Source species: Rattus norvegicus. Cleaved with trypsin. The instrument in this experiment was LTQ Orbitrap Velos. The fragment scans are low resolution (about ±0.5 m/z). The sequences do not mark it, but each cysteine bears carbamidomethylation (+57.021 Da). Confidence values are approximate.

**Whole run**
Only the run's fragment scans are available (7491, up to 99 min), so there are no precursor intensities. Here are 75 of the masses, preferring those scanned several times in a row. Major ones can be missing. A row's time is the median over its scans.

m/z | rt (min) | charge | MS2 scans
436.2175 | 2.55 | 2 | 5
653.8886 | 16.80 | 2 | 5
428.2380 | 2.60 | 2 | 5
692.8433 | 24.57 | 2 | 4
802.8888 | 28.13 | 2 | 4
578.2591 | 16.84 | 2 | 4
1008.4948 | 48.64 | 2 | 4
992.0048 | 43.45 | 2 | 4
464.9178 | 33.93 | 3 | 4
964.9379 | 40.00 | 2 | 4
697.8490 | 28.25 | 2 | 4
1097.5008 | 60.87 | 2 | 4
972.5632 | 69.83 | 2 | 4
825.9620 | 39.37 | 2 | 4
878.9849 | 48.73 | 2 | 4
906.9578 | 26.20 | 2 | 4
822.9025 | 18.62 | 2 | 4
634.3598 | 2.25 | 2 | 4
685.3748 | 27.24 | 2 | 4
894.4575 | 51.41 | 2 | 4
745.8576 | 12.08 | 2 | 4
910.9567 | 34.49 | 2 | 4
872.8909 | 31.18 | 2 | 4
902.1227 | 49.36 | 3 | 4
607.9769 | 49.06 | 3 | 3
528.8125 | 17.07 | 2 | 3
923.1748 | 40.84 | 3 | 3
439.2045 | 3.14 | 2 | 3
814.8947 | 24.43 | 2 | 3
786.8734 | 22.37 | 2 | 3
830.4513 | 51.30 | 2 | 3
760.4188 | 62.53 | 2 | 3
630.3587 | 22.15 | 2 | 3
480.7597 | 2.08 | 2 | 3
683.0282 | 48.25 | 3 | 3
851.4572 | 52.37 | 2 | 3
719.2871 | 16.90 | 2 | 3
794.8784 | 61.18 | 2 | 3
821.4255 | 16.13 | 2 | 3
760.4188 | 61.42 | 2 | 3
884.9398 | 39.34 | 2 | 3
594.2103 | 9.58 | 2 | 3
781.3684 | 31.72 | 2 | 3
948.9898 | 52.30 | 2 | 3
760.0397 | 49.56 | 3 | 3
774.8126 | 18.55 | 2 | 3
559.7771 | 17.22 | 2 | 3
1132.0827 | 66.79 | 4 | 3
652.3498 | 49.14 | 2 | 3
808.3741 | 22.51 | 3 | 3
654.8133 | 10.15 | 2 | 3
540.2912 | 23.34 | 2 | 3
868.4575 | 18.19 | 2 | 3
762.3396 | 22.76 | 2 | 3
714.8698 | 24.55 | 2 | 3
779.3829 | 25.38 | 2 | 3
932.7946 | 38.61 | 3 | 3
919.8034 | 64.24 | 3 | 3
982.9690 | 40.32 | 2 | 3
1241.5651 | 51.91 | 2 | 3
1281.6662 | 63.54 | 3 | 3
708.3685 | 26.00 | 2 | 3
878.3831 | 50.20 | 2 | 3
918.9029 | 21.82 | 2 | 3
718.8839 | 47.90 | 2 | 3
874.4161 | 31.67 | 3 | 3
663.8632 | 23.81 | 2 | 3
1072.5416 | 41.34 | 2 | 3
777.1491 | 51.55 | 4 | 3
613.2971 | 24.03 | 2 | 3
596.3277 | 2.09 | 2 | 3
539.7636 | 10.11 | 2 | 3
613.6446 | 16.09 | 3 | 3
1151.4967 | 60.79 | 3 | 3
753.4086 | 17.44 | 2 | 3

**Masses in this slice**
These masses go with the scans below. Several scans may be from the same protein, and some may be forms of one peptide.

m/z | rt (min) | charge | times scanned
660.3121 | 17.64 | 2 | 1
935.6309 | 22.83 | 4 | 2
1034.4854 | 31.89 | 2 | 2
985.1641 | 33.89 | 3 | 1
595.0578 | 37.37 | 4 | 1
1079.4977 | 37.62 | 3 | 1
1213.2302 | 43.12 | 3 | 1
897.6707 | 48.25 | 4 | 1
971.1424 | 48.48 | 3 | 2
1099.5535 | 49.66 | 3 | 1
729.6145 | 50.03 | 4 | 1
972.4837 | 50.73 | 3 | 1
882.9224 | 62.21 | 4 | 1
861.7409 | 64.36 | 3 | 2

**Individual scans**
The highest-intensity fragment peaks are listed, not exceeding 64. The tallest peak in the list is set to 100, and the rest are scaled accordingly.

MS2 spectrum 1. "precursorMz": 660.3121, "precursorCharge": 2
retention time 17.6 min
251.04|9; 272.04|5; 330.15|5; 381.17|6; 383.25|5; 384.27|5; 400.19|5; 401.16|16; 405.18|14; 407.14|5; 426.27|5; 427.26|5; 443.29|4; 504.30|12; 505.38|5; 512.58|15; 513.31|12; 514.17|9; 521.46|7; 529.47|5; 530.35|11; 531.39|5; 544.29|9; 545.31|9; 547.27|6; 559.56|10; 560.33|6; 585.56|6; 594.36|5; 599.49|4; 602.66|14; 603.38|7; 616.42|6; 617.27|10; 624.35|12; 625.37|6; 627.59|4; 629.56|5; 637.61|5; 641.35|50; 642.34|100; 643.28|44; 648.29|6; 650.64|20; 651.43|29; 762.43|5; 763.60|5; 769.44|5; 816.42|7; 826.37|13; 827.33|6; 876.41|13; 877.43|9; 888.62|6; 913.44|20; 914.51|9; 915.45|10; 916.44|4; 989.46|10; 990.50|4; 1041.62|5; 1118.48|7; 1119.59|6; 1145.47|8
Matches: {"DYQSGQHVMVR": "confident, 99%"}
Protein: Vesicle-fusing ATPase (Nsf, Q9QUL6)
What each peak is:
251.04|9 "a2+"; 272.04|5 "unassigned"; 330.15|5 "unassigned"; 381.17|6 "unassigned"; 383.25|5 "unassigned"; 384.27|5 "unassigned"; 400.19|5 "unassigned"; 401.16|16 "unassigned"; 405.18|14 "y3+"; 407.14|5 "b3+"; 426.27|5 "unassigned"; 427.26|5 "unassigned"; 443.29|4 "unassigned"; 504.30|12 "y4+"; 505.38|5 "y4+ iso1"; 512.58|15 "unassigned"; 513.31|12 "unassigned"; 514.17|9 "unassigned"; 521.46|7 "unassigned"; 529.47|5 "unassigned"; 530.35|11 "unassigned"; 531.39|5 "unassigned"; 544.29|9 "unassigned"; 545.31|9 "unassigned"; 547.27|6 "unassigned"; 559.56|10 "unassigned"; 560.33|6 "unassigned"; 585.56|6 "unassigned"; 594.36|5 "unassigned"; 599.49|4 "unassigned"; 602.66|14 "unassigned"; 603.38|7 "unassigned"; 616.42|6 "unassigned"; 617.27|10 "unassigned"; 624.35|12 "y5-NH3+"; 625.37|6 "y5-NH3+ iso1"; 627.59|4 "unassigned"; 629.56|5 "unassigned"; 637.61|5 "unassigned"; 641.35|50 "y5+"; 642.34|100 "unassigned"; 643.28|44 "unassigned"; 648.29|6 "unassigned"; 650.64|20 "unassigned"; 651.43|29 "precursor-H2O++"; 762.43|5 "unassigned"; 763.60|5 "unassigned"; 769.44|5 "y6+"; 816.42|7 "b7+"; 826.37|13 "y7+"; 827.33|6 "y7+ iso1"; 876.41|13 "unassigned"; 877.43|9 "unassigned"; 888.62|6 "unassigned"; 913.44|20 "y8+"; 914.51|9 "y8+ iso1"; 915.45|10 "b8+"; 916.44|4 "b8+ iso1"; 989.46|10 "unassigned"; 990.50|4 "unassigned"; 1041.62|5 "y9+"; 1118.48|7 "unassigned"; 1119.59|6 "unassigned"; 1145.47|8 "b10+"

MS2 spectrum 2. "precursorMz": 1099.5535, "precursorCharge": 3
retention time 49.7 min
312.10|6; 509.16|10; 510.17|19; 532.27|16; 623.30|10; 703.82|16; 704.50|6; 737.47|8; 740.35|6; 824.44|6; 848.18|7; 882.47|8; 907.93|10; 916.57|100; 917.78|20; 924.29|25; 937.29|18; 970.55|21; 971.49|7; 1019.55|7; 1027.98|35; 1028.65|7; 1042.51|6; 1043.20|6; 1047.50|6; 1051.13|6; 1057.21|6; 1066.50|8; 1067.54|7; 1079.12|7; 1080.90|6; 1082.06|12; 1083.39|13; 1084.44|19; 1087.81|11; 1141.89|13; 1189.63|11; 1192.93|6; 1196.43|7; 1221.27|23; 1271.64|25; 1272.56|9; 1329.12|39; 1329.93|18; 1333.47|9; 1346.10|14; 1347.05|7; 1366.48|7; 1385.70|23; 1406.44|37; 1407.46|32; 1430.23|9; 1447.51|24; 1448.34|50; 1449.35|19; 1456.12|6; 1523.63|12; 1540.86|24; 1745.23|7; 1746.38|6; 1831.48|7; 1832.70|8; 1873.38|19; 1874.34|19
Matches: {"QSPVDIDTGTAQHDPSLQPLLICYDKVASK": "confident, 99%"}
Protein: Carbonic anhydrase 2 (Ca2, P27139)
What each peak is:
312.10|6 "unassigned"; 509.16|10 "b5-H2O+"; 510.17|19 "b5-NH3+"; 532.27|16 "y5+"; 623.30|10 "b6-NH3+"; 703.82|16 "y12++"; 704.50|6 "unassigned"; 737.47|8 "unassigned"; 740.35|6 "unassigned"; 824.44|6 "y14++"; 848.18|7 "y23+++"; 882.47|8 "unassigned"; 907.93|10 "y16-NH3++ or y16-H2O++"; 916.57|100 "y16++"; 917.78|20 "unassigned"; 924.29|25 "y25+++"; 937.29|18 "b18-H2O++ or b18-NH3++"; 970.55|21 "y8+"; 971.49|7 "y8+ iso1"; 1019.55|7 "unassigned"; 1027.98|35 "y28+++"; 1028.65|7 "unassigned"; 1042.51|6 "unassigned"; 1043.20|6 "unassigned"; 1047.50|6 "unassigned"; 1051.13|6 "unassigned"; 1057.21|6 "unassigned"; 1066.50|8 "y9-NH3+"; 1067.54|7 "unassigned"; 1079.12|7 "unassigned"; 1080.90|6 "unassigned"; 1082.06|12 "unassigned"; 1083.39|13 "y9+"; 1084.44|19 "unassigned"; 1087.81|11 "unassigned"; 1141.89|13 "y20++"; 1189.63|11 "unassigned"; 1192.93|6 "y21++"; 1196.43|7 "unassigned"; 1221.27|23 "y22++"; 1271.64|25 "y23++"; 1272.56|9 "unassigned"; 1329.12|39 "y24++"; 1329.93|18 "unassigned"; 1333.47|9 "b13-NH3+"; 1346.10|14 "unassigned"; 1347.05|7 "unassigned"; 1366.48|7 "unassigned"; 1385.70|23 "y25++"; 1406.44|37 "y12+"; 1407.46|32 "y12+ iso1"; 1430.23|9 "unassigned"; 1447.51|24 "b14-H2O+ or b26++"; 1448.34|50 "unassigned"; 1449.35|19 "unassigned"; 1456.12|6 "unassigned"; 1523.63|12 "b28-NH3++ or b28-H2O++"; 1540.86|24 "unassigned"; 1745.23|7 "unassigned"; 1746.38|6 "unassigned"; 1831.48|7 "unassigned"; 1832.70|8 "unassigned"; 1873.38|19 "unassigned"; 1874.34|19 "unassigned"

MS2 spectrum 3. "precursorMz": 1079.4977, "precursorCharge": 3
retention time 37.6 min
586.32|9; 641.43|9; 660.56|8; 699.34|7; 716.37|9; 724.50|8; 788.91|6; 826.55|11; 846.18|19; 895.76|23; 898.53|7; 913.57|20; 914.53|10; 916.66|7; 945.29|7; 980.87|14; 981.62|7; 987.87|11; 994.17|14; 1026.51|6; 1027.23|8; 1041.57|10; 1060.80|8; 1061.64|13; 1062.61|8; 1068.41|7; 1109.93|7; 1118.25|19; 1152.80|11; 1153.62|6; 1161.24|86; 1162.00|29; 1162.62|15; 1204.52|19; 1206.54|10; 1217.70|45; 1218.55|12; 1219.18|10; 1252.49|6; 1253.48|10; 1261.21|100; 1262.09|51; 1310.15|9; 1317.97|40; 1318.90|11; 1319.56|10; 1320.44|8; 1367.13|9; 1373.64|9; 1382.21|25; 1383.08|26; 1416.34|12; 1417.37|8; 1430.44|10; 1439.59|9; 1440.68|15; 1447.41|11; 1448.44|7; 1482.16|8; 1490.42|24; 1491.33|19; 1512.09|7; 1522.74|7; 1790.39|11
Relative to scan 1, this peptide measures about 1916.86 Da heavier. Recurring here: that scan's y5+, y7+, y8+ and y9+.
Matches: {"CPTDELSLSNCAVVNEKDYQSGQHVMVR": "confident, 99%"}
Protein: Vesicle-fusing ATPase (Nsf, Q9QUL6)
What each peak is:
586.32|9 "unassigned"; 641.43|9 "y5+"; 660.56|8 "unassigned"; 699.34|7 "unassigned"; 716.37|9 "b6+"; 724.50|8 "unassigned"; 788.91|6 "y13++"; 826.55|11 "y7+"; 846.18|19 "y14++"; 895.76|23 "y15++ or b16++"; 898.53|7 "unassigned"; 913.57|20 "y8+"; 914.53|10 "y8+ iso1"; 916.66|7 "unassigned"; 945.29|7 "unassigned"; 980.87|14 "y17++"; 981.62|7 "unassigned"; 987.87|11 "unassigned"; 994.17|14 "unassigned"; 1026.51|6 "unassigned"; 1027.23|8 "unassigned"; 1041.57|10 "y9+"; 1060.80|8 "y18++"; 1061.64|13 "unassigned"; 1062.61|8 "unassigned"; 1068.41|7 "unassigned"; 1109.93|7 "unassigned"; 1118.25|19 "unassigned"; 1152.80|11 "unassigned"; 1153.62|6 "unassigned"; 1161.24|86 "y20++"; 1162.00|29 "unassigned"; 1162.62|15 "b20++"; 1204.52|19 "y10+"; 1206.54|10 "unassigned"; 1217.70|45 "y21++"; 1218.55|12 "unassigned"; 1219.18|10 "unassigned"; 1252.49|6 "unassigned"; 1253.48|10 "unassigned"; 1261.21|100 "y22++"; 1262.09|51 "unassigned"; 1310.15|9 "unassigned"; 1317.97|40 "y23++"; 1318.90|11 "unassigned"; 1319.56|10 "y11+"; 1320.44|8 "y11+ iso1"; 1367.13|9 "b24++"; 1373.64|9 "unassigned"; 1382.21|25 "y24++"; 1383.08|26 "unassigned"; 1416.34|12 "b25++"; 1417.37|8 "unassigned"; 1430.44|10 "unassigned"; 1439.59|9 "y25++"; 1440.68|15 "unassigned"; 1447.41|11 "b13+ or y12+"; 1448.44|7 "unassigned"; 1482.16|8 "b26++"; 1490.42|24 "y26++"; 1491.33|19 "unassigned"; 1512.09|7 "unassigned"; 1522.74|7 "b27-H2O++"; 1790.39|11 "unassigned"

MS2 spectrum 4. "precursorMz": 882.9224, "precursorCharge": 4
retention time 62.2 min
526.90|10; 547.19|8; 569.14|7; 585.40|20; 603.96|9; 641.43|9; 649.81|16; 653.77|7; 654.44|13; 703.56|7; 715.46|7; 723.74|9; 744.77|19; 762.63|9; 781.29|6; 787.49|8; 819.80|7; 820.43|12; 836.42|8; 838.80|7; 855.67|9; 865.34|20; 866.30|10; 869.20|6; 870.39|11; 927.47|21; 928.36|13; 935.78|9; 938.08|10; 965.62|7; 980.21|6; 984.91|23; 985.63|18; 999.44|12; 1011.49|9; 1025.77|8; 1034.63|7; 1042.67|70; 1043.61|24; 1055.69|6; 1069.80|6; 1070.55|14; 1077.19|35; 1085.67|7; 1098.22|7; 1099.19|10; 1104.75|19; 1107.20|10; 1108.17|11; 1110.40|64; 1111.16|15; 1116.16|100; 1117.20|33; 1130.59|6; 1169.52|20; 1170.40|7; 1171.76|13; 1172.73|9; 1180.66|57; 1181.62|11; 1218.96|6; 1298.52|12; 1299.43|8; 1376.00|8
Matches: {"SIVNNGHSFNVEFDDSQDFAVLKEGPLSGSYR": "confident, 99%"}
Protein: Carbonic anhydrase 2 (Ca2, P27139)
What each peak is:
526.90|10 "unassigned"; 547.19|8 "y10++"; 569.14|7 "y5+"; 585.40|20 "b6+ or b11++"; 603.96|9 "y11++"; 641.43|9 "unassigned"; 649.81|16 "b12++"; 653.77|7 "unassigned"; 654.44|13 "unassigned"; 703.56|7 "unassigned"; 715.46|7 "unassigned"; 723.74|9 "unassigned"; 744.77|19 "unassigned"; 762.63|9 "y14++"; 781.29|6 "unassigned"; 787.49|8 "y21+++"; 819.80|7 "unassigned"; 820.43|12 "unassigned"; 836.42|8 "y8+"; 838.80|7 "unassigned"; 855.67|9 "b23+++"; 865.34|20 "unassigned"; 866.30|10 "unassigned"; 869.20|6 "unassigned"; 870.39|11 "unassigned"; 927.47|21 "y17++"; 928.36|13 "unassigned"; 935.78|9 "unassigned"; 938.08|10 "unassigned"; 965.62|7 "y9+"; 980.21|6 "unassigned"; 984.91|23 "y18++"; 985.63|18 "unassigned"; 999.44|12 "unassigned"; 1011.49|9 "unassigned"; 1025.77|8 "unassigned"; 1034.63|7 "unassigned"; 1042.67|70 "y19++"; 1043.61|24 "unassigned"; 1055.69|6 "unassigned"; 1069.80|6 "unassigned"; 1070.55|14 "b10+"; 1077.19|35 "b19++"; 1085.67|7 "unassigned"; 1098.22|7 "unassigned"; 1099.19|10 "unassigned"; 1104.75|19 "unassigned"; 1107.20|10 "y20-H2O++"; 1108.17|11 "unassigned"; 1110.40|64 "y30+++"; 1111.16|15 "unassigned"; 1116.16|100 "y20++"; 1117.20|33 "unassigned"; 1130.59|6 "unassigned"; 1169.52|20 "b11+"; 1170.40|7 "b11+ iso1"; 1171.76|13 "unassigned"; 1172.73|9 "unassigned"; 1180.66|57 "y21++"; 1181.62|11 "unassigned"; 1218.96|6 "unassigned"; 1298.52|12 "b12+"; 1299.43|8 "b12+ iso1"; 1376.00|8 "b25++"

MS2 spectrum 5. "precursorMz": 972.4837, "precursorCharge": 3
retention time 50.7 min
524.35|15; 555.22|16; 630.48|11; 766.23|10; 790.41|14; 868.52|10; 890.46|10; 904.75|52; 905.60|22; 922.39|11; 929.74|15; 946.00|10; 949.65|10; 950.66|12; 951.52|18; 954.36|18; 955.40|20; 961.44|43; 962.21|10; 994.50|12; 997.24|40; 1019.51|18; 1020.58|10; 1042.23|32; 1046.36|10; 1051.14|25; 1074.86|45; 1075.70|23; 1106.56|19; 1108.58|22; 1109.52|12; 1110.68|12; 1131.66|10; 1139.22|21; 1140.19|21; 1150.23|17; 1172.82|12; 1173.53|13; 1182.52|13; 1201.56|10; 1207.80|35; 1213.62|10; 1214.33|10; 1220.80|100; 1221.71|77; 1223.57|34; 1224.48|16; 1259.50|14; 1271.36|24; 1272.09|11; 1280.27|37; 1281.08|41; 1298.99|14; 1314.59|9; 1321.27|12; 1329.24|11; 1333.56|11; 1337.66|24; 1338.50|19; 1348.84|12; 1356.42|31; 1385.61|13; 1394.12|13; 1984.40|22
Matches: {"KLNFNSEGEAEELMVDNWRPAQPLK": "confident, 99%"}
Protein: Carbonic anhydrase 2 (Ca2, P27139)
What each peak is:
524.35|15 "unassigned"; 555.22|16 "y9++"; 630.48|11 "unassigned"; 766.23|10 "unassigned"; 790.41|14 "unassigned"; 868.52|10 "unassigned"; 890.46|10 "b8+"; 904.75|52 "unassigned"; 905.60|22 "unassigned"; 922.39|11 "unassigned"; 929.74|15 "unassigned"; 946.00|10 "unassigned"; 949.65|10 "unassigned"; 950.66|12 "unassigned"; 951.52|18 "unassigned"; 954.36|18 "unassigned"; 955.40|20 "unassigned"; 961.44|43 "unassigned"; 962.21|10 "unassigned"; 994.50|12 "unassigned"; 997.24|40 "unassigned"; 1019.51|18 "b9+"; 1020.58|10 "b9+ iso1"; 1042.23|32 "y18++"; 1046.36|10 "unassigned"; 1051.14|25 "unassigned"; 1074.86|45 "unassigned"; 1075.70|23 "unassigned"; 1106.56|19 "y19++"; 1108.58|22 "unassigned"; 1109.52|12 "unassigned"; 1110.68|12 "unassigned"; 1131.66|10 "unassigned"; 1139.22|21 "unassigned"; 1140.19|21 "unassigned"; 1150.23|17 "y20++"; 1172.82|12 "unassigned"; 1173.53|13 "unassigned"; 1182.52|13 "unassigned"; 1201.56|10 "b11-H2O+"; 1207.80|35 "unassigned"; 1213.62|10 "unassigned"; 1214.33|10 "unassigned"; 1220.80|100 "unassigned"; 1221.71|77 "unassigned"; 1223.57|34 "unassigned"; 1224.48|16 "unassigned"; 1259.50|14 "unassigned"; 1271.36|24 "unassigned"; 1272.09|11 "unassigned"; 1280.27|37 "b22++"; 1281.08|41 "y22++"; 1298.99|14 "unassigned"; 1314.59|9 "unassigned"; 1321.27|12 "unassigned"; 1329.24|11 "unassigned"; 1333.56|11 "unassigned"; 1337.66|24 "y23++"; 1338.50|19 "unassigned"; 1348.84|12 "unassigned"; 1356.42|31 "unassigned"; 1385.61|13 "unassigned"; 1394.12|13 "y24++"; 1984.40|22 "unassigned"

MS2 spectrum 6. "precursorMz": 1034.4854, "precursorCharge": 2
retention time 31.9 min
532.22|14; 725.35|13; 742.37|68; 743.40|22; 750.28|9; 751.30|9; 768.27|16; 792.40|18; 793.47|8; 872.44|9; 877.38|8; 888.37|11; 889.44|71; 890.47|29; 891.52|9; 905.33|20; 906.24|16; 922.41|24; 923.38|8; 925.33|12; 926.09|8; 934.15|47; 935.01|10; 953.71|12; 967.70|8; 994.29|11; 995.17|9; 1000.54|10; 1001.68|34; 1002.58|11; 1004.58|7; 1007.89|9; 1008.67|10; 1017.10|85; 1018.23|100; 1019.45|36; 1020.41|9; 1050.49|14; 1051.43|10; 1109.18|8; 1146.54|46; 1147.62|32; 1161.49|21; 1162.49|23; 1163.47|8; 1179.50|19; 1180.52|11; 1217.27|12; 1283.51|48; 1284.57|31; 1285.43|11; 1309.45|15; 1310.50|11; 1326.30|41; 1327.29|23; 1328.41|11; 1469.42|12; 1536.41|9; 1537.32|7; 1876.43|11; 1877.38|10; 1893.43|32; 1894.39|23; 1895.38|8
Matches: {"SNGPENWHKEFPIANGDR": "confident, 99%"}
Protein: Carbonic anhydrase 2 (Ca2, P27139)
What each peak is:
532.22|14 "y5+"; 725.35|13 "y7-NH3+"; 742.37|68 "y7+"; 743.40|22 "y7+ iso1"; 750.28|9 "unassigned"; 751.30|9 "unassigned"; 768.27|16 "b7-NH3+"; 792.40|18 "y13++"; 793.47|8 "unassigned"; 872.44|9 "y8-NH3+"; 877.38|8 "unassigned"; 888.37|11 "unassigned"; 889.44|71 "y8+"; 890.47|29 "y8+ iso1"; 891.52|9 "unassigned"; 905.33|20 "b8-NH3+"; 906.24|16 "unassigned"; 922.41|24 "b8+"; 923.38|8 "b8+ iso1"; 925.33|12 "unassigned"; 926.09|8 "unassigned"; 934.15|47 "y16++"; 935.01|10 "unassigned"; 953.71|12 "unassigned"; 967.70|8 "unassigned"; 994.29|11 "unassigned"; 995.17|9 "unassigned"; 1000.54|10 "y9-H2O+"; 1001.68|34 "unassigned"; 1002.58|11 "unassigned"; 1004.58|7 "unassigned"; 1007.89|9 "unassigned"; 1008.67|10 "unassigned"; 1017.10|85 "unassigned"; 1018.23|100 "y9+"; 1019.45|36 "unassigned"; 1020.41|9 "unassigned"; 1050.49|14 "b9+"; 1051.43|10 "b9+ iso1"; 1109.18|8 "unassigned"; 1146.54|46 "y10+"; 1147.62|32 "y10+ iso1"; 1161.49|21 "b10-H2O+"; 1162.49|23 "b10-NH3+"; 1163.47|8 "b10-NH3+ iso1"; 1179.50|19 "b10+"; 1180.52|11 "b10+ iso1"; 1217.27|12 "unassigned"; 1283.51|48 "y11+"; 1284.57|31 "y11+ iso1"; 1285.43|11 "unassigned"; 1309.45|15 "b11-NH3+"; 1310.50|11 "b11-NH3+ iso1"; 1326.30|41 "b11+"; 1327.29|23 "b11+ iso1"; 1328.41|11 "unassigned"; 1469.42|12 "unassigned"; 1536.41|9 "unassigned"; 1537.32|7 "unassigned"; 1876.43|11 "unassigned"; 1877.38|10 "unassigned"; 1893.43|32 "unassigned"; 1894.39|23 "unassigned"; 1895.38|8 "unassigned"

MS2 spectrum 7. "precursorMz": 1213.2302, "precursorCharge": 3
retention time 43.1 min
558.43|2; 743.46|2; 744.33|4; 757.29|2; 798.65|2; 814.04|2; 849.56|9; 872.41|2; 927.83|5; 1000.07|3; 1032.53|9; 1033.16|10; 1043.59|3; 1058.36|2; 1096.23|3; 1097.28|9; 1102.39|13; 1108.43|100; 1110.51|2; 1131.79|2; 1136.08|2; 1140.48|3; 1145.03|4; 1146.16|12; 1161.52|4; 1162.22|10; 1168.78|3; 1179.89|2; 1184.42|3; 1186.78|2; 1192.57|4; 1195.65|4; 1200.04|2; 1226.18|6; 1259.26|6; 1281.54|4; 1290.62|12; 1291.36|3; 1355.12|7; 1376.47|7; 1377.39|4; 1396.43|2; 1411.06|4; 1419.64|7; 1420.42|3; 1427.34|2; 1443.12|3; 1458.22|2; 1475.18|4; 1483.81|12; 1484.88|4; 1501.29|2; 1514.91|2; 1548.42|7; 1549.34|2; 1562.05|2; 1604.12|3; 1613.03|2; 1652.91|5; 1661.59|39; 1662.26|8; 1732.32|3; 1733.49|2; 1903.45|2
Matches: {"TTIPEEEEEEEEEPIGVAIEEERFHQQGTPR": "confident, 99%"}
Protein: a variant or close relative of Lamin-B1 (Lmnb1, P70615)
What each peak is:
558.43|2 "unassigned"; 743.46|2 "unassigned"; 744.33|4 "unassigned"; 757.29|2 "unassigned"; 798.65|2 "unassigned"; 814.04|2 "y13++"; 849.56|9 "y14++"; 872.41|2 "unassigned"; 927.83|5 "unassigned"; 1000.07|3 "unassigned"; 1032.53|9 "y18++"; 1033.16|10 "unassigned"; 1043.59|3 "unassigned"; 1058.36|2 "unassigned"; 1096.23|3 "unassigned"; 1097.28|9 "y19++"; 1102.39|13 "y28-H2O+++"; 1108.43|100 "y28+++"; 1110.51|2 "unassigned"; 1131.79|2 "unassigned"; 1136.08|2 "unassigned"; 1140.48|3 "unassigned"; 1145.03|4 "unassigned"; 1146.16|12 "y29+++"; 1161.52|4 "y20++"; 1162.22|10 "unassigned"; 1168.78|3 "unassigned"; 1179.89|2 "unassigned"; 1184.42|3 "unassigned"; 1186.78|2 "unassigned"; 1192.57|4 "unassigned"; 1195.65|4 "unassigned"; 1200.04|2 "unassigned"; 1226.18|6 "y21++"; 1259.26|6 "unassigned"; 1281.54|4 "unassigned"; 1290.62|12 "y22++"; 1291.36|3 "unassigned"; 1355.12|7 "y23++"; 1376.47|7 "unassigned"; 1377.39|4 "unassigned"; 1396.43|2 "unassigned"; 1411.06|4 "unassigned"; 1419.64|7 "y24++"; 1420.42|3 "unassigned"; 1427.34|2 "unassigned"; 1443.12|3 "unassigned"; 1458.22|2 "unassigned"; 1475.18|4 "y25-H2O++"; 1483.81|12 "y25++"; 1484.88|4 "unassigned"; 1501.29|2 "unassigned"; 1514.91|2 "unassigned"; 1548.42|7 "unassigned"; 1549.34|2 "unassigned"; 1562.05|2 "unassigned"; 1604.12|3 "unassigned"; 1613.03|2 "unassigned"; 1652.91|5 "y28-H2O++"; 1661.59|39 "y28++"; 1662.26|8 "unassigned"; 1732.32|3 "b30++"; 1733.49|2 "unassigned"; 1903.45|2 "unassigned"

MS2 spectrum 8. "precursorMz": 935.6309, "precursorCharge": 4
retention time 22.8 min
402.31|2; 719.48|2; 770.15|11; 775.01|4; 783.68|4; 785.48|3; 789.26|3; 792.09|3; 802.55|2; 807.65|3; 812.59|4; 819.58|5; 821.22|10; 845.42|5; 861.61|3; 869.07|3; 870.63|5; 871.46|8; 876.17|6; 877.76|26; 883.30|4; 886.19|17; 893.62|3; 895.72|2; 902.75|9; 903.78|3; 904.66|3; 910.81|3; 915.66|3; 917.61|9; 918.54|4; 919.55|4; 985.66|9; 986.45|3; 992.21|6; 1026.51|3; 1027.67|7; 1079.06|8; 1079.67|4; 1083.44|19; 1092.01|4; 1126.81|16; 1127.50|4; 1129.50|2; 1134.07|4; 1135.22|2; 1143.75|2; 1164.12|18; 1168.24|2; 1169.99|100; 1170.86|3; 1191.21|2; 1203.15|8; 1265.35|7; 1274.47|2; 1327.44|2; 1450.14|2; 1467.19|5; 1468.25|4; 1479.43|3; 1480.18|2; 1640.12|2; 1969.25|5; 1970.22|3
Matches: {"ASSEHNGPMDGQN[+0.9840]GAESSPDPPKGGSQHTDSGEMEVD": "doubtful, 35%", "ASSEHN[+0.9840]GPMDGQNGAESSPDPPKGGSQHTDSGEMEVD": "doubtful, 20%", "ASSEHNGPMDGQNGAESSPDPPKGGSQ[+0.9840]HTDSGEMEVD": "doubtful, 5%"}
Protein: Heat shock 70 kDa protein 4L (Hspa4l, F7F2F3), if the peptide is right
What each peak is, assuming the first:
402.31|2 "unassigned"; 719.48|2 "unassigned"; 770.15|11 "unassigned"; 775.01|4 "unassigned"; 783.68|4 "unassigned"; 785.48|3 "unassigned"; 789.26|3 "unassigned"; 792.09|3 "unassigned"; 802.55|2 "unassigned"; 807.65|3 "unassigned"; 812.59|4 "unassigned"; 819.58|5 "unassigned"; 821.22|10 "unassigned"; 845.42|5 "unassigned"; 861.61|3 "unassigned"; 869.07|3 "unassigned"; 870.63|5 "unassigned"; 871.46|8 "unassigned"; 876.17|6 "unassigned"; 877.76|26 "unassigned"; 883.30|4 "unassigned"; 886.19|17 "y17++"; 893.62|3 "unassigned"; 895.72|2 "unassigned"; 902.75|9 "unassigned"; 903.78|3 "unassigned"; 904.66|3 "unassigned"; 910.81|3 "unassigned"; 915.66|3 "unassigned"; 917.61|9 "unassigned"; 918.54|4 "unassigned"; 919.55|4 "unassigned"; 985.66|9 "b20++"; 986.45|3 "unassigned"; 992.21|6 "unassigned"; 1026.51|3 "unassigned"; 1027.67|7 "unassigned"; 1079.06|8 "y21++"; 1079.67|4 "unassigned"; 1083.44|19 "b11+"; 1092.01|4 "unassigned"; 1126.81|16 "b34+++"; 1127.50|4 "unassigned"; 1129.50|2 "unassigned"; 1134.07|4 "unassigned"; 1135.22|2 "unassigned"; 1143.75|2 "y22++"; 1164.12|18 "b35-H2O+++ or b35-NH3+++"; 1168.24|2 "unassigned"; 1169.99|100 "b35+++ or y23-H2O++"; 1170.86|3 "unassigned"; 1191.21|2 "unassigned"; 1203.15|8 "unassigned"; 1265.35|7 "y25++"; 1274.47|2 "unassigned"; 1327.44|2 "unassigned"; 1450.14|2 "unassigned"; 1467.19|5 "unassigned"; 1468.25|4 "unassigned"; 1479.43|3 "unassigned"; 1480.18|2 "unassigned"; 1640.12|2 "unassigned"; 1969.25|5 "unassigned"; 1970.22|3 "unassigned"

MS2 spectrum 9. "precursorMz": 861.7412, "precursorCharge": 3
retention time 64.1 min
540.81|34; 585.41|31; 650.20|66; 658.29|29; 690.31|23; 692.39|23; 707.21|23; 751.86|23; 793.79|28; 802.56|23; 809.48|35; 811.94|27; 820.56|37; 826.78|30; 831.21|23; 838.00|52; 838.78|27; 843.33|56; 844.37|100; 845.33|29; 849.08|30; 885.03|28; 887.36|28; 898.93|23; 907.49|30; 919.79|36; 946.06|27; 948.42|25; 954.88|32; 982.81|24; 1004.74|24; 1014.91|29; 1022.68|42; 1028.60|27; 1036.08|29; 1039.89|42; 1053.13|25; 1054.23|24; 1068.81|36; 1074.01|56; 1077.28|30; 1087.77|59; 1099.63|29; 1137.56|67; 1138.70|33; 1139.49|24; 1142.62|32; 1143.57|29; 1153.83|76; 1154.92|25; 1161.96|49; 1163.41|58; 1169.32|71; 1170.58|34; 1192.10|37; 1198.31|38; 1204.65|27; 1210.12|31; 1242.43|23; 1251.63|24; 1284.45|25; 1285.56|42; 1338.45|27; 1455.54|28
Matches: {"SIVNN[+0.9840]GHSFNVEFDDSQDFAVLK": "tentative, 55%", "SIVNNGHSFN[+0.9840]VEFDDSQDFAVLK": "doubtful, 25%", "SIVN[+0.9840]NGHSFNVEFDDSQDFAVLK": "doubtful, 10%"}
Protein: Carbonic anhydrase 2 (Ca2, P27139)
What each peak is, assuming the first:
540.81|34 "unassigned"; 585.41|31 "unassigned"; 650.20|66 "b12++"; 658.29|29 "unassigned"; 690.31|23 "unassigned"; 692.39|23 "y6+"; 707.21|23 "y12++"; 751.86|23 "unassigned"; 793.79|28 "unassigned"; 802.56|23 "y7-H2O+"; 809.48|35 "unassigned"; 811.94|27 "unassigned"; 820.56|37 "y7+"; 826.78|30 "unassigned"; 831.21|23 "unassigned"; 838.00|52 "unassigned"; 838.78|27 "unassigned"; 843.33|56 "unassigned"; 844.37|100 "unassigned"; 845.33|29 "unassigned"; 849.08|30 "unassigned"; 885.03|28 "unassigned"; 887.36|28 "y15++"; 898.93|23 "unassigned"; 907.49|30 "y8+"; 919.79|36 "unassigned"; 946.06|27 "unassigned"; 948.42|25 "unassigned"; 954.88|32 "unassigned"; 982.81|24 "unassigned"; 1004.74|24 "unassigned"; 1014.91|29 "unassigned"; 1022.68|42 "y9+"; 1028.60|27 "unassigned"; 1036.08|29 "unassigned"; 1039.89|42 "unassigned"; 1053.13|25 "unassigned"; 1054.23|24 "unassigned"; 1068.81|36 "unassigned"; 1074.01|56 "unassigned"; 1077.28|30 "unassigned"; 1087.77|59 "unassigned"; 1099.63|29 "unassigned"; 1137.56|67 "y10+"; 1138.70|33 "y10+ iso1"; 1139.49|24 "unassigned"; 1142.62|32 "y20++"; 1143.57|29 "unassigned"; 1153.83|76 "unassigned"; 1154.92|25 "unassigned"; 1161.96|49 "unassigned"; 1163.41|58 "unassigned"; 1169.32|71 "unassigned"; 1170.58|34 "b11+"; 1192.10|37 "y21++"; 1198.31|38 "unassigned"; 1204.65|27 "unassigned"; 1210.12|31 "unassigned"; 1242.43|23 "unassigned"; 1251.63|24 "unassigned"; 1284.45|25 "unassigned"; 1285.56|42 "unassigned"; 1338.45|27 "unassigned"; 1455.54|28 "unassigned"

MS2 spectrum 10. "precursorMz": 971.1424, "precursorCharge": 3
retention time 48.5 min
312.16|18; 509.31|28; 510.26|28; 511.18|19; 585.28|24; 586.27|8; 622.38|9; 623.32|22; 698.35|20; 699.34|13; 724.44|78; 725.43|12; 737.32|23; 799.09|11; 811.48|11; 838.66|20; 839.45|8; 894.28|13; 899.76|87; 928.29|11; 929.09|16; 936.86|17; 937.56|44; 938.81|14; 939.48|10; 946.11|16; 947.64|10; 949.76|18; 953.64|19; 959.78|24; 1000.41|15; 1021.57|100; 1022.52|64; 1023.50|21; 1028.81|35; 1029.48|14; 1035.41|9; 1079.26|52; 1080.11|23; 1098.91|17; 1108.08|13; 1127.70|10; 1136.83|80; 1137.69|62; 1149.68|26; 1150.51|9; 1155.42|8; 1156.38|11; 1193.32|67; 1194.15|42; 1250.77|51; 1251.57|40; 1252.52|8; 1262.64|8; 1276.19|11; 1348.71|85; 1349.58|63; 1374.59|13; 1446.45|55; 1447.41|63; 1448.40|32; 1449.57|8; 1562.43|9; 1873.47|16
Against scan 2, the neutral mass is about 385.23 Da lighter. Shifted by that mass, divided by the ion's charge: scan 2's y8+ to 585.28 (y4+ here), y9+ to 698.35 (y5+ here), y12+ to 1021.57 (y8+ here), y20++ to 949.76 (y16++ here), y21++ to 1000.41 (y17++ here).
Matches: {"QSPVDIDTGTAQHDPSLQPLLICYDK": "confident, 99%"}
Protein: Carbonic anhydrase 2 (Ca2, P27139)
What each peak is:
312.16|18 "unassigned"; 509.31|28 "b5-H2O+"; 510.26|28 "unassigned"; 511.18|19 "unassigned"; 585.28|24 "y4+"; 586.27|8 "y4+ iso1"; 622.38|9 "b6-H2O+"; 623.32|22 "b6-NH3+"; 698.35|20 "y5+"; 699.34|13 "unassigned"; 724.44|78 "unassigned"; 725.43|12 "unassigned"; 737.32|23 "b7-H2O+"; 799.09|11 "unassigned"; 811.48|11 "y6+"; 838.66|20 "unassigned"; 839.45|8 "unassigned"; 894.28|13 "unassigned"; 899.76|87 "y24+++"; 928.29|11 "unassigned"; 929.09|16 "unassigned"; 936.86|17 "unassigned"; 937.56|44 "unassigned"; 938.81|14 "unassigned"; 939.48|10 "unassigned"; 946.11|16 "b18++"; 947.64|10 "unassigned"; 949.76|18 "y16++"; 953.64|19 "unassigned"; 959.78|24 "unassigned"; 1000.41|15 "y17++"; 1021.57|100 "y8+"; 1022.52|64 "y8+ iso1"; 1023.50|21 "unassigned"; 1028.81|35 "y18++"; 1029.48|14 "unassigned"; 1035.41|9 "unassigned"; 1079.26|52 "y19++"; 1080.11|23 "unassigned"; 1098.91|17 "unassigned"; 1108.08|13 "unassigned"; 1127.70|10 "y20-H2O++"; 1136.83|80 "y20++"; 1137.69|62 "unassigned"; 1149.68|26 "y9+"; 1150.51|9 "y9+ iso1"; 1155.42|8 "unassigned"; 1156.38|11 "unassigned"; 1193.32|67 "y21++"; 1194.15|42 "unassigned"; 1250.77|51 "y22++"; 1251.57|40 "unassigned"; 1252.52|8 "unassigned"; 1262.64|8 "y10+"; 1276.19|11 "unassigned"; 1348.71|85 "y24++"; 1349.58|63 "unassigned"; 1374.59|13 "unassigned"; 1446.45|55 "y12+"; 1447.41|63 "unassigned"; 1448.40|32 "unassigned"; 1449.57|8 "unassigned"; 1562.43|9 "unassigned"; 1873.47|16 "unassigned"

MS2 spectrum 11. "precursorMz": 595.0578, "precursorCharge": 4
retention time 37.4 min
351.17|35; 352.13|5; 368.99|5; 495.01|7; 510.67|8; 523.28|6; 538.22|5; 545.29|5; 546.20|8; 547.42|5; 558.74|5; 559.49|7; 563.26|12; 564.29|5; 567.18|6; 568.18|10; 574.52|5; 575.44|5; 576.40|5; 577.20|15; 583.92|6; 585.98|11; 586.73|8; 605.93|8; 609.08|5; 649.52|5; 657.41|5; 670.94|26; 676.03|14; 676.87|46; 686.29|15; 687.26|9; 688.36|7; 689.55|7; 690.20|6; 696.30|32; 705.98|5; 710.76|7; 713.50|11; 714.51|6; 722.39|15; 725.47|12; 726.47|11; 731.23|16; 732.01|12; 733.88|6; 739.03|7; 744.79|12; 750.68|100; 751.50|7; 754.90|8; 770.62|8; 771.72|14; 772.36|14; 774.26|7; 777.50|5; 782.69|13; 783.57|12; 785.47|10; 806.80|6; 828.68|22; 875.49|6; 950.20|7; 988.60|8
Matches: {"KYAAELHLVHWNTKYGDFGK": "confident, 99%"}
Protein: Carbonic anhydrase 2 (Ca2, P27139)
What each peak is:
351.17|35 "y3+"; 352.13|5 "y3+ iso1"; 368.99|5 "unassigned"; 495.01|7 "unassigned"; 510.67|8 "unassigned"; 523.28|6 "y5+"; 538.22|5 "unassigned"; 545.29|5 "b5-H2O+"; 546.20|8 "b5-NH3+"; 547.42|5 "unassigned"; 558.74|5 "unassigned"; 559.49|7 "unassigned"; 563.26|12 "b5+"; 564.29|5 "b5+ iso1"; 567.18|6 "unassigned"; 568.18|10 "y14+++"; 574.52|5 "unassigned"; 575.44|5 "unassigned"; 576.40|5 "unassigned"; 577.20|15 "unassigned"; 583.92|6 "unassigned"; 585.98|11 "unassigned"; 586.73|8 "unassigned"; 605.93|8 "unassigned"; 609.08|5 "unassigned"; 649.52|5 "unassigned"; 657.41|5 "unassigned"; 670.94|26 "unassigned"; 676.03|14 "unassigned"; 676.87|46 "y11++"; 686.29|15 "y6+"; 687.26|9 "y6+ iso1"; 688.36|7 "unassigned"; 689.55|7 "unassigned"; 690.20|6 "unassigned"; 696.30|32 "y18+++"; 705.98|5 "unassigned"; 710.76|7 "unassigned"; 713.50|11 "unassigned"; 714.51|6 "unassigned"; 722.39|15 "unassigned"; 725.47|12 "b18+++"; 726.47|11 "unassigned"; 731.23|16 "unassigned"; 732.01|12 "unassigned"; 733.88|6 "unassigned"; 739.03|7 "unassigned"; 744.79|12 "unassigned"; 750.68|100 "y19+++"; 751.50|7 "unassigned"; 754.90|8 "unassigned"; 770.62|8 "unassigned"; 771.72|14 "unassigned"; 772.36|14 "unassigned"; 774.26|7 "unassigned"; 777.50|5 "unassigned"; 782.69|13 "b13++ or y13++"; 783.57|12 "unassigned"; 785.47|10 "a7+"; 806.80|6 "unassigned"; 828.68|22 "unassigned"; 875.49|6 "unassigned"; 950.20|7 "unassigned"; 988.60|8 "unassigned"

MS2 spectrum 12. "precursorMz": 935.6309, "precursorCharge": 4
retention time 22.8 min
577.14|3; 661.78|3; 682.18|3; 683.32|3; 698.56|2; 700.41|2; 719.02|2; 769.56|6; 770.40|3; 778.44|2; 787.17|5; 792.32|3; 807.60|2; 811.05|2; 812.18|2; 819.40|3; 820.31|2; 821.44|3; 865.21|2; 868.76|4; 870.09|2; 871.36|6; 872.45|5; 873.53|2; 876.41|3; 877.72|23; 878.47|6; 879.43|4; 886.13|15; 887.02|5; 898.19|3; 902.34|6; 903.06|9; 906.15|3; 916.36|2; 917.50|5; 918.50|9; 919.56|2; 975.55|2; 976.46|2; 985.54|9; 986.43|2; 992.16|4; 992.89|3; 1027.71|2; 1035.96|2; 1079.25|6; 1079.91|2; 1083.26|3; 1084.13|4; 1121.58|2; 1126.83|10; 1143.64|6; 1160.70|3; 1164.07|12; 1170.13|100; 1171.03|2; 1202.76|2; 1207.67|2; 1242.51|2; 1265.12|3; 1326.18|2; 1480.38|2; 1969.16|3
Matches: {"ASSEHNGPMDGQN[+0.9840]GAESSPDPPKGGSQHTDSGEMEVD": "leaning, 65%", "ASSEHN[+0.9840]GPMDGQNGAESSPDPPKGGSQHTDSGEMEVD": "doubtful, 5%"}
Protein: Heat shock 70 kDa protein 4L (Hspa4l, F7F2F3), if the peptide is right
What each peak is, assuming the first:
577.14|3 "unassigned"; 661.78|3 "unassigned"; 682.18|3 "unassigned"; 683.32|3 "b7+"; 698.56|2 "unassigned"; 700.41|2 "unassigned"; 719.02|2 "unassigned"; 769.56|6 "unassigned"; 770.40|3 "unassigned"; 778.44|2 "unassigned"; 787.17|5 "unassigned"; 792.32|3 "b16++"; 807.60|2 "unassigned"; 811.05|2 "unassigned"; 812.18|2 "unassigned"; 819.40|3 "unassigned"; 820.31|2 "unassigned"; 821.44|3 "unassigned"; 865.21|2 "unassigned"; 868.76|4 "unassigned"; 870.09|2 "unassigned"; 871.36|6 "unassigned"; 872.45|5 "unassigned"; 873.53|2 "unassigned"; 876.41|3 "unassigned"; 877.72|23 "unassigned"; 878.47|6 "unassigned"; 879.43|4 "unassigned"; 886.13|15 "y17++"; 887.02|5 "unassigned"; 898.19|3 "unassigned"; 902.34|6 "unassigned"; 903.06|9 "unassigned"; 906.15|3 "unassigned"; 916.36|2 "unassigned"; 917.50|5 "unassigned"; 918.50|9 "unassigned"; 919.56|2 "unassigned"; 975.55|2 "unassigned"; 976.46|2 "unassigned"; 985.54|9 "b20++"; 986.43|2 "unassigned"; 992.16|4 "unassigned"; 992.89|3 "unassigned"; 1027.71|2 "unassigned"; 1035.96|2 "unassigned"; 1079.25|6 "y21++"; 1079.91|2 "unassigned"; 1083.26|3 "unassigned"; 1084.13|4 "unassigned"; 1121.58|2 "unassigned"; 1126.83|10 "b34+++"; 1143.64|6 "y22++"; 1160.70|3 "unassigned"; 1164.07|12 "b35-H2O+++"; 1170.13|100 "b35+++ or y23-H2O++"; 1171.03|2 "unassigned"; 1202.76|2 "unassigned"; 1207.67|2 "y24++"; 1242.51|2 "unassigned"; 1265.12|3 "y25++"; 1326.18|2 "unassigned"; 1480.38|2 "unassigned"; 1969.16|3 "unassigned"

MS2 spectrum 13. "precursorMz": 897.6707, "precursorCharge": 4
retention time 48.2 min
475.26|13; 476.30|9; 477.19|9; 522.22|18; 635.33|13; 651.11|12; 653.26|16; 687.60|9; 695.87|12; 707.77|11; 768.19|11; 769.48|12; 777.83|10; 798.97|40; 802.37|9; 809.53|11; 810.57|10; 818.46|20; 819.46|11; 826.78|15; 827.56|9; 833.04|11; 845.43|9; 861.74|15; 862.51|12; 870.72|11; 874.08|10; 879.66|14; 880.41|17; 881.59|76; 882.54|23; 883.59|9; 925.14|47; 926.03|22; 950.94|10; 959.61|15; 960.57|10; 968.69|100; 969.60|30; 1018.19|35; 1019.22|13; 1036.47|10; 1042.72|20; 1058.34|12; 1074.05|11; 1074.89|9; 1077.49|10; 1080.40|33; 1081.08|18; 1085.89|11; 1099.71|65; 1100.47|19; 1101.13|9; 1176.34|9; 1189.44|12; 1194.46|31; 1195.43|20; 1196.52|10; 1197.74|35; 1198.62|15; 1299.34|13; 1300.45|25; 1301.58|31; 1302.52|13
Matches: {"WYNGTDNKNTPVYVSSPTWENHNGVFSAAGFK": "fairly confident, 90%"}
Protein: Aspartate aminotransferase, cytoplasmic (Got1, P13221)
What each peak is:
475.26|13 "y5-H2O+"; 476.30|9 "unassigned"; 477.19|9 "unassigned"; 522.22|18 "unassigned"; 635.33|13 "unassigned"; 651.11|12 "unassigned"; 653.26|16 "unassigned"; 687.60|9 "unassigned"; 695.87|12 "b12++"; 707.77|11 "unassigned"; 768.19|11 "unassigned"; 769.48|12 "unassigned"; 777.83|10 "unassigned"; 798.97|40 "y22+++"; 802.37|9 "unassigned"; 809.53|11 "unassigned"; 810.57|10 "unassigned"; 818.46|20 "unassigned"; 819.46|11 "unassigned"; 826.78|15 "unassigned"; 827.56|9 "unassigned"; 833.04|11 "unassigned"; 845.43|9 "unassigned"; 861.74|15 "unassigned"; 862.51|12 "unassigned"; 870.72|11 "y24+++ or b15++"; 874.08|10 "unassigned"; 879.66|14 "unassigned"; 880.41|17 "unassigned"; 881.59|76 "y16++"; 882.54|23 "unassigned"; 883.59|9 "unassigned"; 925.14|47 "y17++"; 926.03|22 "unassigned"; 950.94|10 "unassigned"; 959.61|15 "unassigned"; 960.57|10 "unassigned"; 968.69|100 "y18++"; 969.60|30 "unassigned"; 1018.19|35 "y19++"; 1019.22|13 "unassigned"; 1036.47|10 "unassigned"; 1042.72|20 "unassigned"; 1058.34|12 "unassigned"; 1074.05|11 "unassigned"; 1074.89|9 "unassigned"; 1077.49|10 "unassigned"; 1080.40|33 "y30+++"; 1081.08|18 "unassigned"; 1085.89|11 "unassigned"; 1099.71|65 "y20++"; 1100.47|19 "unassigned"; 1101.13|9 "unassigned"; 1176.34|9 "unassigned"; 1189.44|12 "unassigned"; 1194.46|31 "b10+"; 1195.43|20 "b10+ iso1"; 1196.52|10 "unassigned"; 1197.74|35 "y22++"; 1198.62|15 "unassigned"; 1299.34|13 "unassigned"; 1300.45|25 "unassigned"; 1301.58|31 "unassigned"; 1302.52|13 "unassigned"

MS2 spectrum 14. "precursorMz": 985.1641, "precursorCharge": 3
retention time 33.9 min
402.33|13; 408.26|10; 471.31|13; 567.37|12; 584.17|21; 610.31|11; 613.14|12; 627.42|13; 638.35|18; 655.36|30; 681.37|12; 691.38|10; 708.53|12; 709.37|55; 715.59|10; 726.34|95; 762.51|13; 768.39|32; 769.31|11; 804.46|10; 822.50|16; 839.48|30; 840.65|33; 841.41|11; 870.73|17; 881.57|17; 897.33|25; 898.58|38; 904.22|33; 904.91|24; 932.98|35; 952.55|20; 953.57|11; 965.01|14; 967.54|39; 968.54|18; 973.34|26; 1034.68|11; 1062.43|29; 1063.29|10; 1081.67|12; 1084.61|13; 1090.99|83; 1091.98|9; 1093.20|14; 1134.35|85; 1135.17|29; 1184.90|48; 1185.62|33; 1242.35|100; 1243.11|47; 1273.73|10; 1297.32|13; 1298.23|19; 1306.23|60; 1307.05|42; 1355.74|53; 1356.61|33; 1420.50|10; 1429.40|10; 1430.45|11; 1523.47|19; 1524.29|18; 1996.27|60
Matches: unidentified

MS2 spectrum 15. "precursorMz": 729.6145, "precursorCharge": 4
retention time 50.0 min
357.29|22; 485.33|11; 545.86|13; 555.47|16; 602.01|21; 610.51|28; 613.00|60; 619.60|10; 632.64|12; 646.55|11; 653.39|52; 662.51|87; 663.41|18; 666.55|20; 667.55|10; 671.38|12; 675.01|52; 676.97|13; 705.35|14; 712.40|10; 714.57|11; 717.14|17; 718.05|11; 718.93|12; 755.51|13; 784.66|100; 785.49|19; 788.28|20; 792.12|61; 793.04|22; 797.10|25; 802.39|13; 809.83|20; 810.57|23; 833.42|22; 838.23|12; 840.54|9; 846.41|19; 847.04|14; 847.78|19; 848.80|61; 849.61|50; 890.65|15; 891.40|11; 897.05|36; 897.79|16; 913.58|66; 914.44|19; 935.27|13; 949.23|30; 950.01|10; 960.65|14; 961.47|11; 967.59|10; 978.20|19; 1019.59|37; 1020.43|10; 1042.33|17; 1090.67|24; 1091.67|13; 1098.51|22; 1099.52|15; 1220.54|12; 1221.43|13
Same neutral mass as scan 5, at another charge. Shared peaks include that scan's b8+, b9+, y9++ and y18++.
Matches: {"KLNFNSEGEAEELMVDNWRPAQPLK": "confident, 99%"}
Protein: Carbonic anhydrase 2 (Ca2, P27139)
What each peak is:
357.29|22 "y3+"; 485.33|11 "y4+"; 545.86|13 "b10++"; 555.47|16 "y9++"; 602.01|21 "unassigned"; 610.51|28 "b11++"; 613.00|60 "y10++"; 619.60|10 "unassigned"; 632.64|12 "unassigned"; 646.55|11 "unassigned"; 653.39|52 "y6+"; 662.51|87 "y11++"; 663.41|18 "unassigned"; 666.55|20 "unassigned"; 667.55|10 "unassigned"; 671.38|12 "unassigned"; 675.01|52 "b12++"; 676.97|13 "unassigned"; 705.35|14 "unassigned"; 712.40|10 "unassigned"; 714.57|11 "unassigned"; 717.14|17 "unassigned"; 718.05|11 "unassigned"; 718.93|12 "unassigned"; 755.51|13 "unassigned"; 784.66|100 "y13++"; 785.49|19 "unassigned"; 788.28|20 "unassigned"; 792.12|61 "unassigned"; 793.04|22 "unassigned"; 797.10|25 "b14++"; 802.39|13 "unassigned"; 809.83|20 "unassigned"; 810.57|23 "unassigned"; 833.42|22 "b7+"; 838.23|12 "unassigned"; 840.54|9 "unassigned"; 846.41|19 "b15++"; 847.04|14 "unassigned"; 847.78|19 "unassigned"; 848.80|61 "y14++"; 849.61|50 "unassigned"; 890.65|15 "b8+"; 891.40|11 "unassigned"; 897.05|36 "unassigned"; 897.79|16 "unassigned"; 913.58|66 "y15++"; 914.44|19 "unassigned"; 935.27|13 "unassigned"; 949.23|30 "y16++"; 950.01|10 "unassigned"; 960.65|14 "unassigned"; 961.47|11 "unassigned"; 967.59|10 "unassigned"; 978.20|19 "unassigned"; 1019.59|37 "b9+"; 1020.43|10 "b9+ iso1"; 1042.33|17 "y18++"; 1090.67|24 "b10+"; 1091.67|13 "b10+ iso1"; 1098.51|22 "unassigned"; 1099.52|15 "unassigned"; 1220.54|12 "unassigned"; 1221.43|13 "unassigned"

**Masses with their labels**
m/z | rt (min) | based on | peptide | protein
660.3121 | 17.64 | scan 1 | DYQSGQHVMVR | Nsf
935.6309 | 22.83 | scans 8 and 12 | ASSEHNGPMDGQN[+0.9840]GAESSPDPPKGGSQHTDSGEMEVD (uncertain) | Hspa4l, if the peptide is right
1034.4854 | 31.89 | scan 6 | SNGPENWHKEFPIANGDR | Ca2
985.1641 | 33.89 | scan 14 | unknown | -
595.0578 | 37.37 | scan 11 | KYAAELHLVHWNTKYGDFGK | Ca2
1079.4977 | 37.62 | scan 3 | CPTDELSLSNCAVVNEKDYQSGQHVMVR | Nsf
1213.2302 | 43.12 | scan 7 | TTIPEEEEEEEEEPIGVAIEEERFHQQGTPR | a variant or close relative of Lmnb1
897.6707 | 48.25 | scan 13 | WYNGTDNKNTPVYVSSPTWENHNGVFSAAGFK | Got1
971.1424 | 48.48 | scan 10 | QSPVDIDTGTAQHDPSLQPLLICYDK | Ca2
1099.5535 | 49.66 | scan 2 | QSPVDIDTGTAQHDPSLQPLLICYDKVASK | Ca2
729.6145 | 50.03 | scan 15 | KLNFNSEGEAEELMVDNWRPAQPLK | Ca2
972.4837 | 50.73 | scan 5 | KLNFNSEGEAEELMVDNWRPAQPLK | Ca2
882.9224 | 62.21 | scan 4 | SIVNNGHSFNVEFDDSQDFAVLKEGPLSGSYR | Ca2
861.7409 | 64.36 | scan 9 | SIVNN[+0.9840]GHSFNVEFDDSQDFAVLK (site uncertain) | Ca2

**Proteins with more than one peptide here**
- Scans 1 and 3: 2 peptides of Vesicle-fusing ATPase (Nsf, Q9QUL6). These scans cover residues 11-38 of its 744 residues.
- Scans 2, 4, 5, 6, 9, 10, 11 and 15: 7 peptides of Carbonic anhydrase 2 (Ca2, P27139). These scans cover residues 10-89, 113-132 and 227-251 of its 260 residues.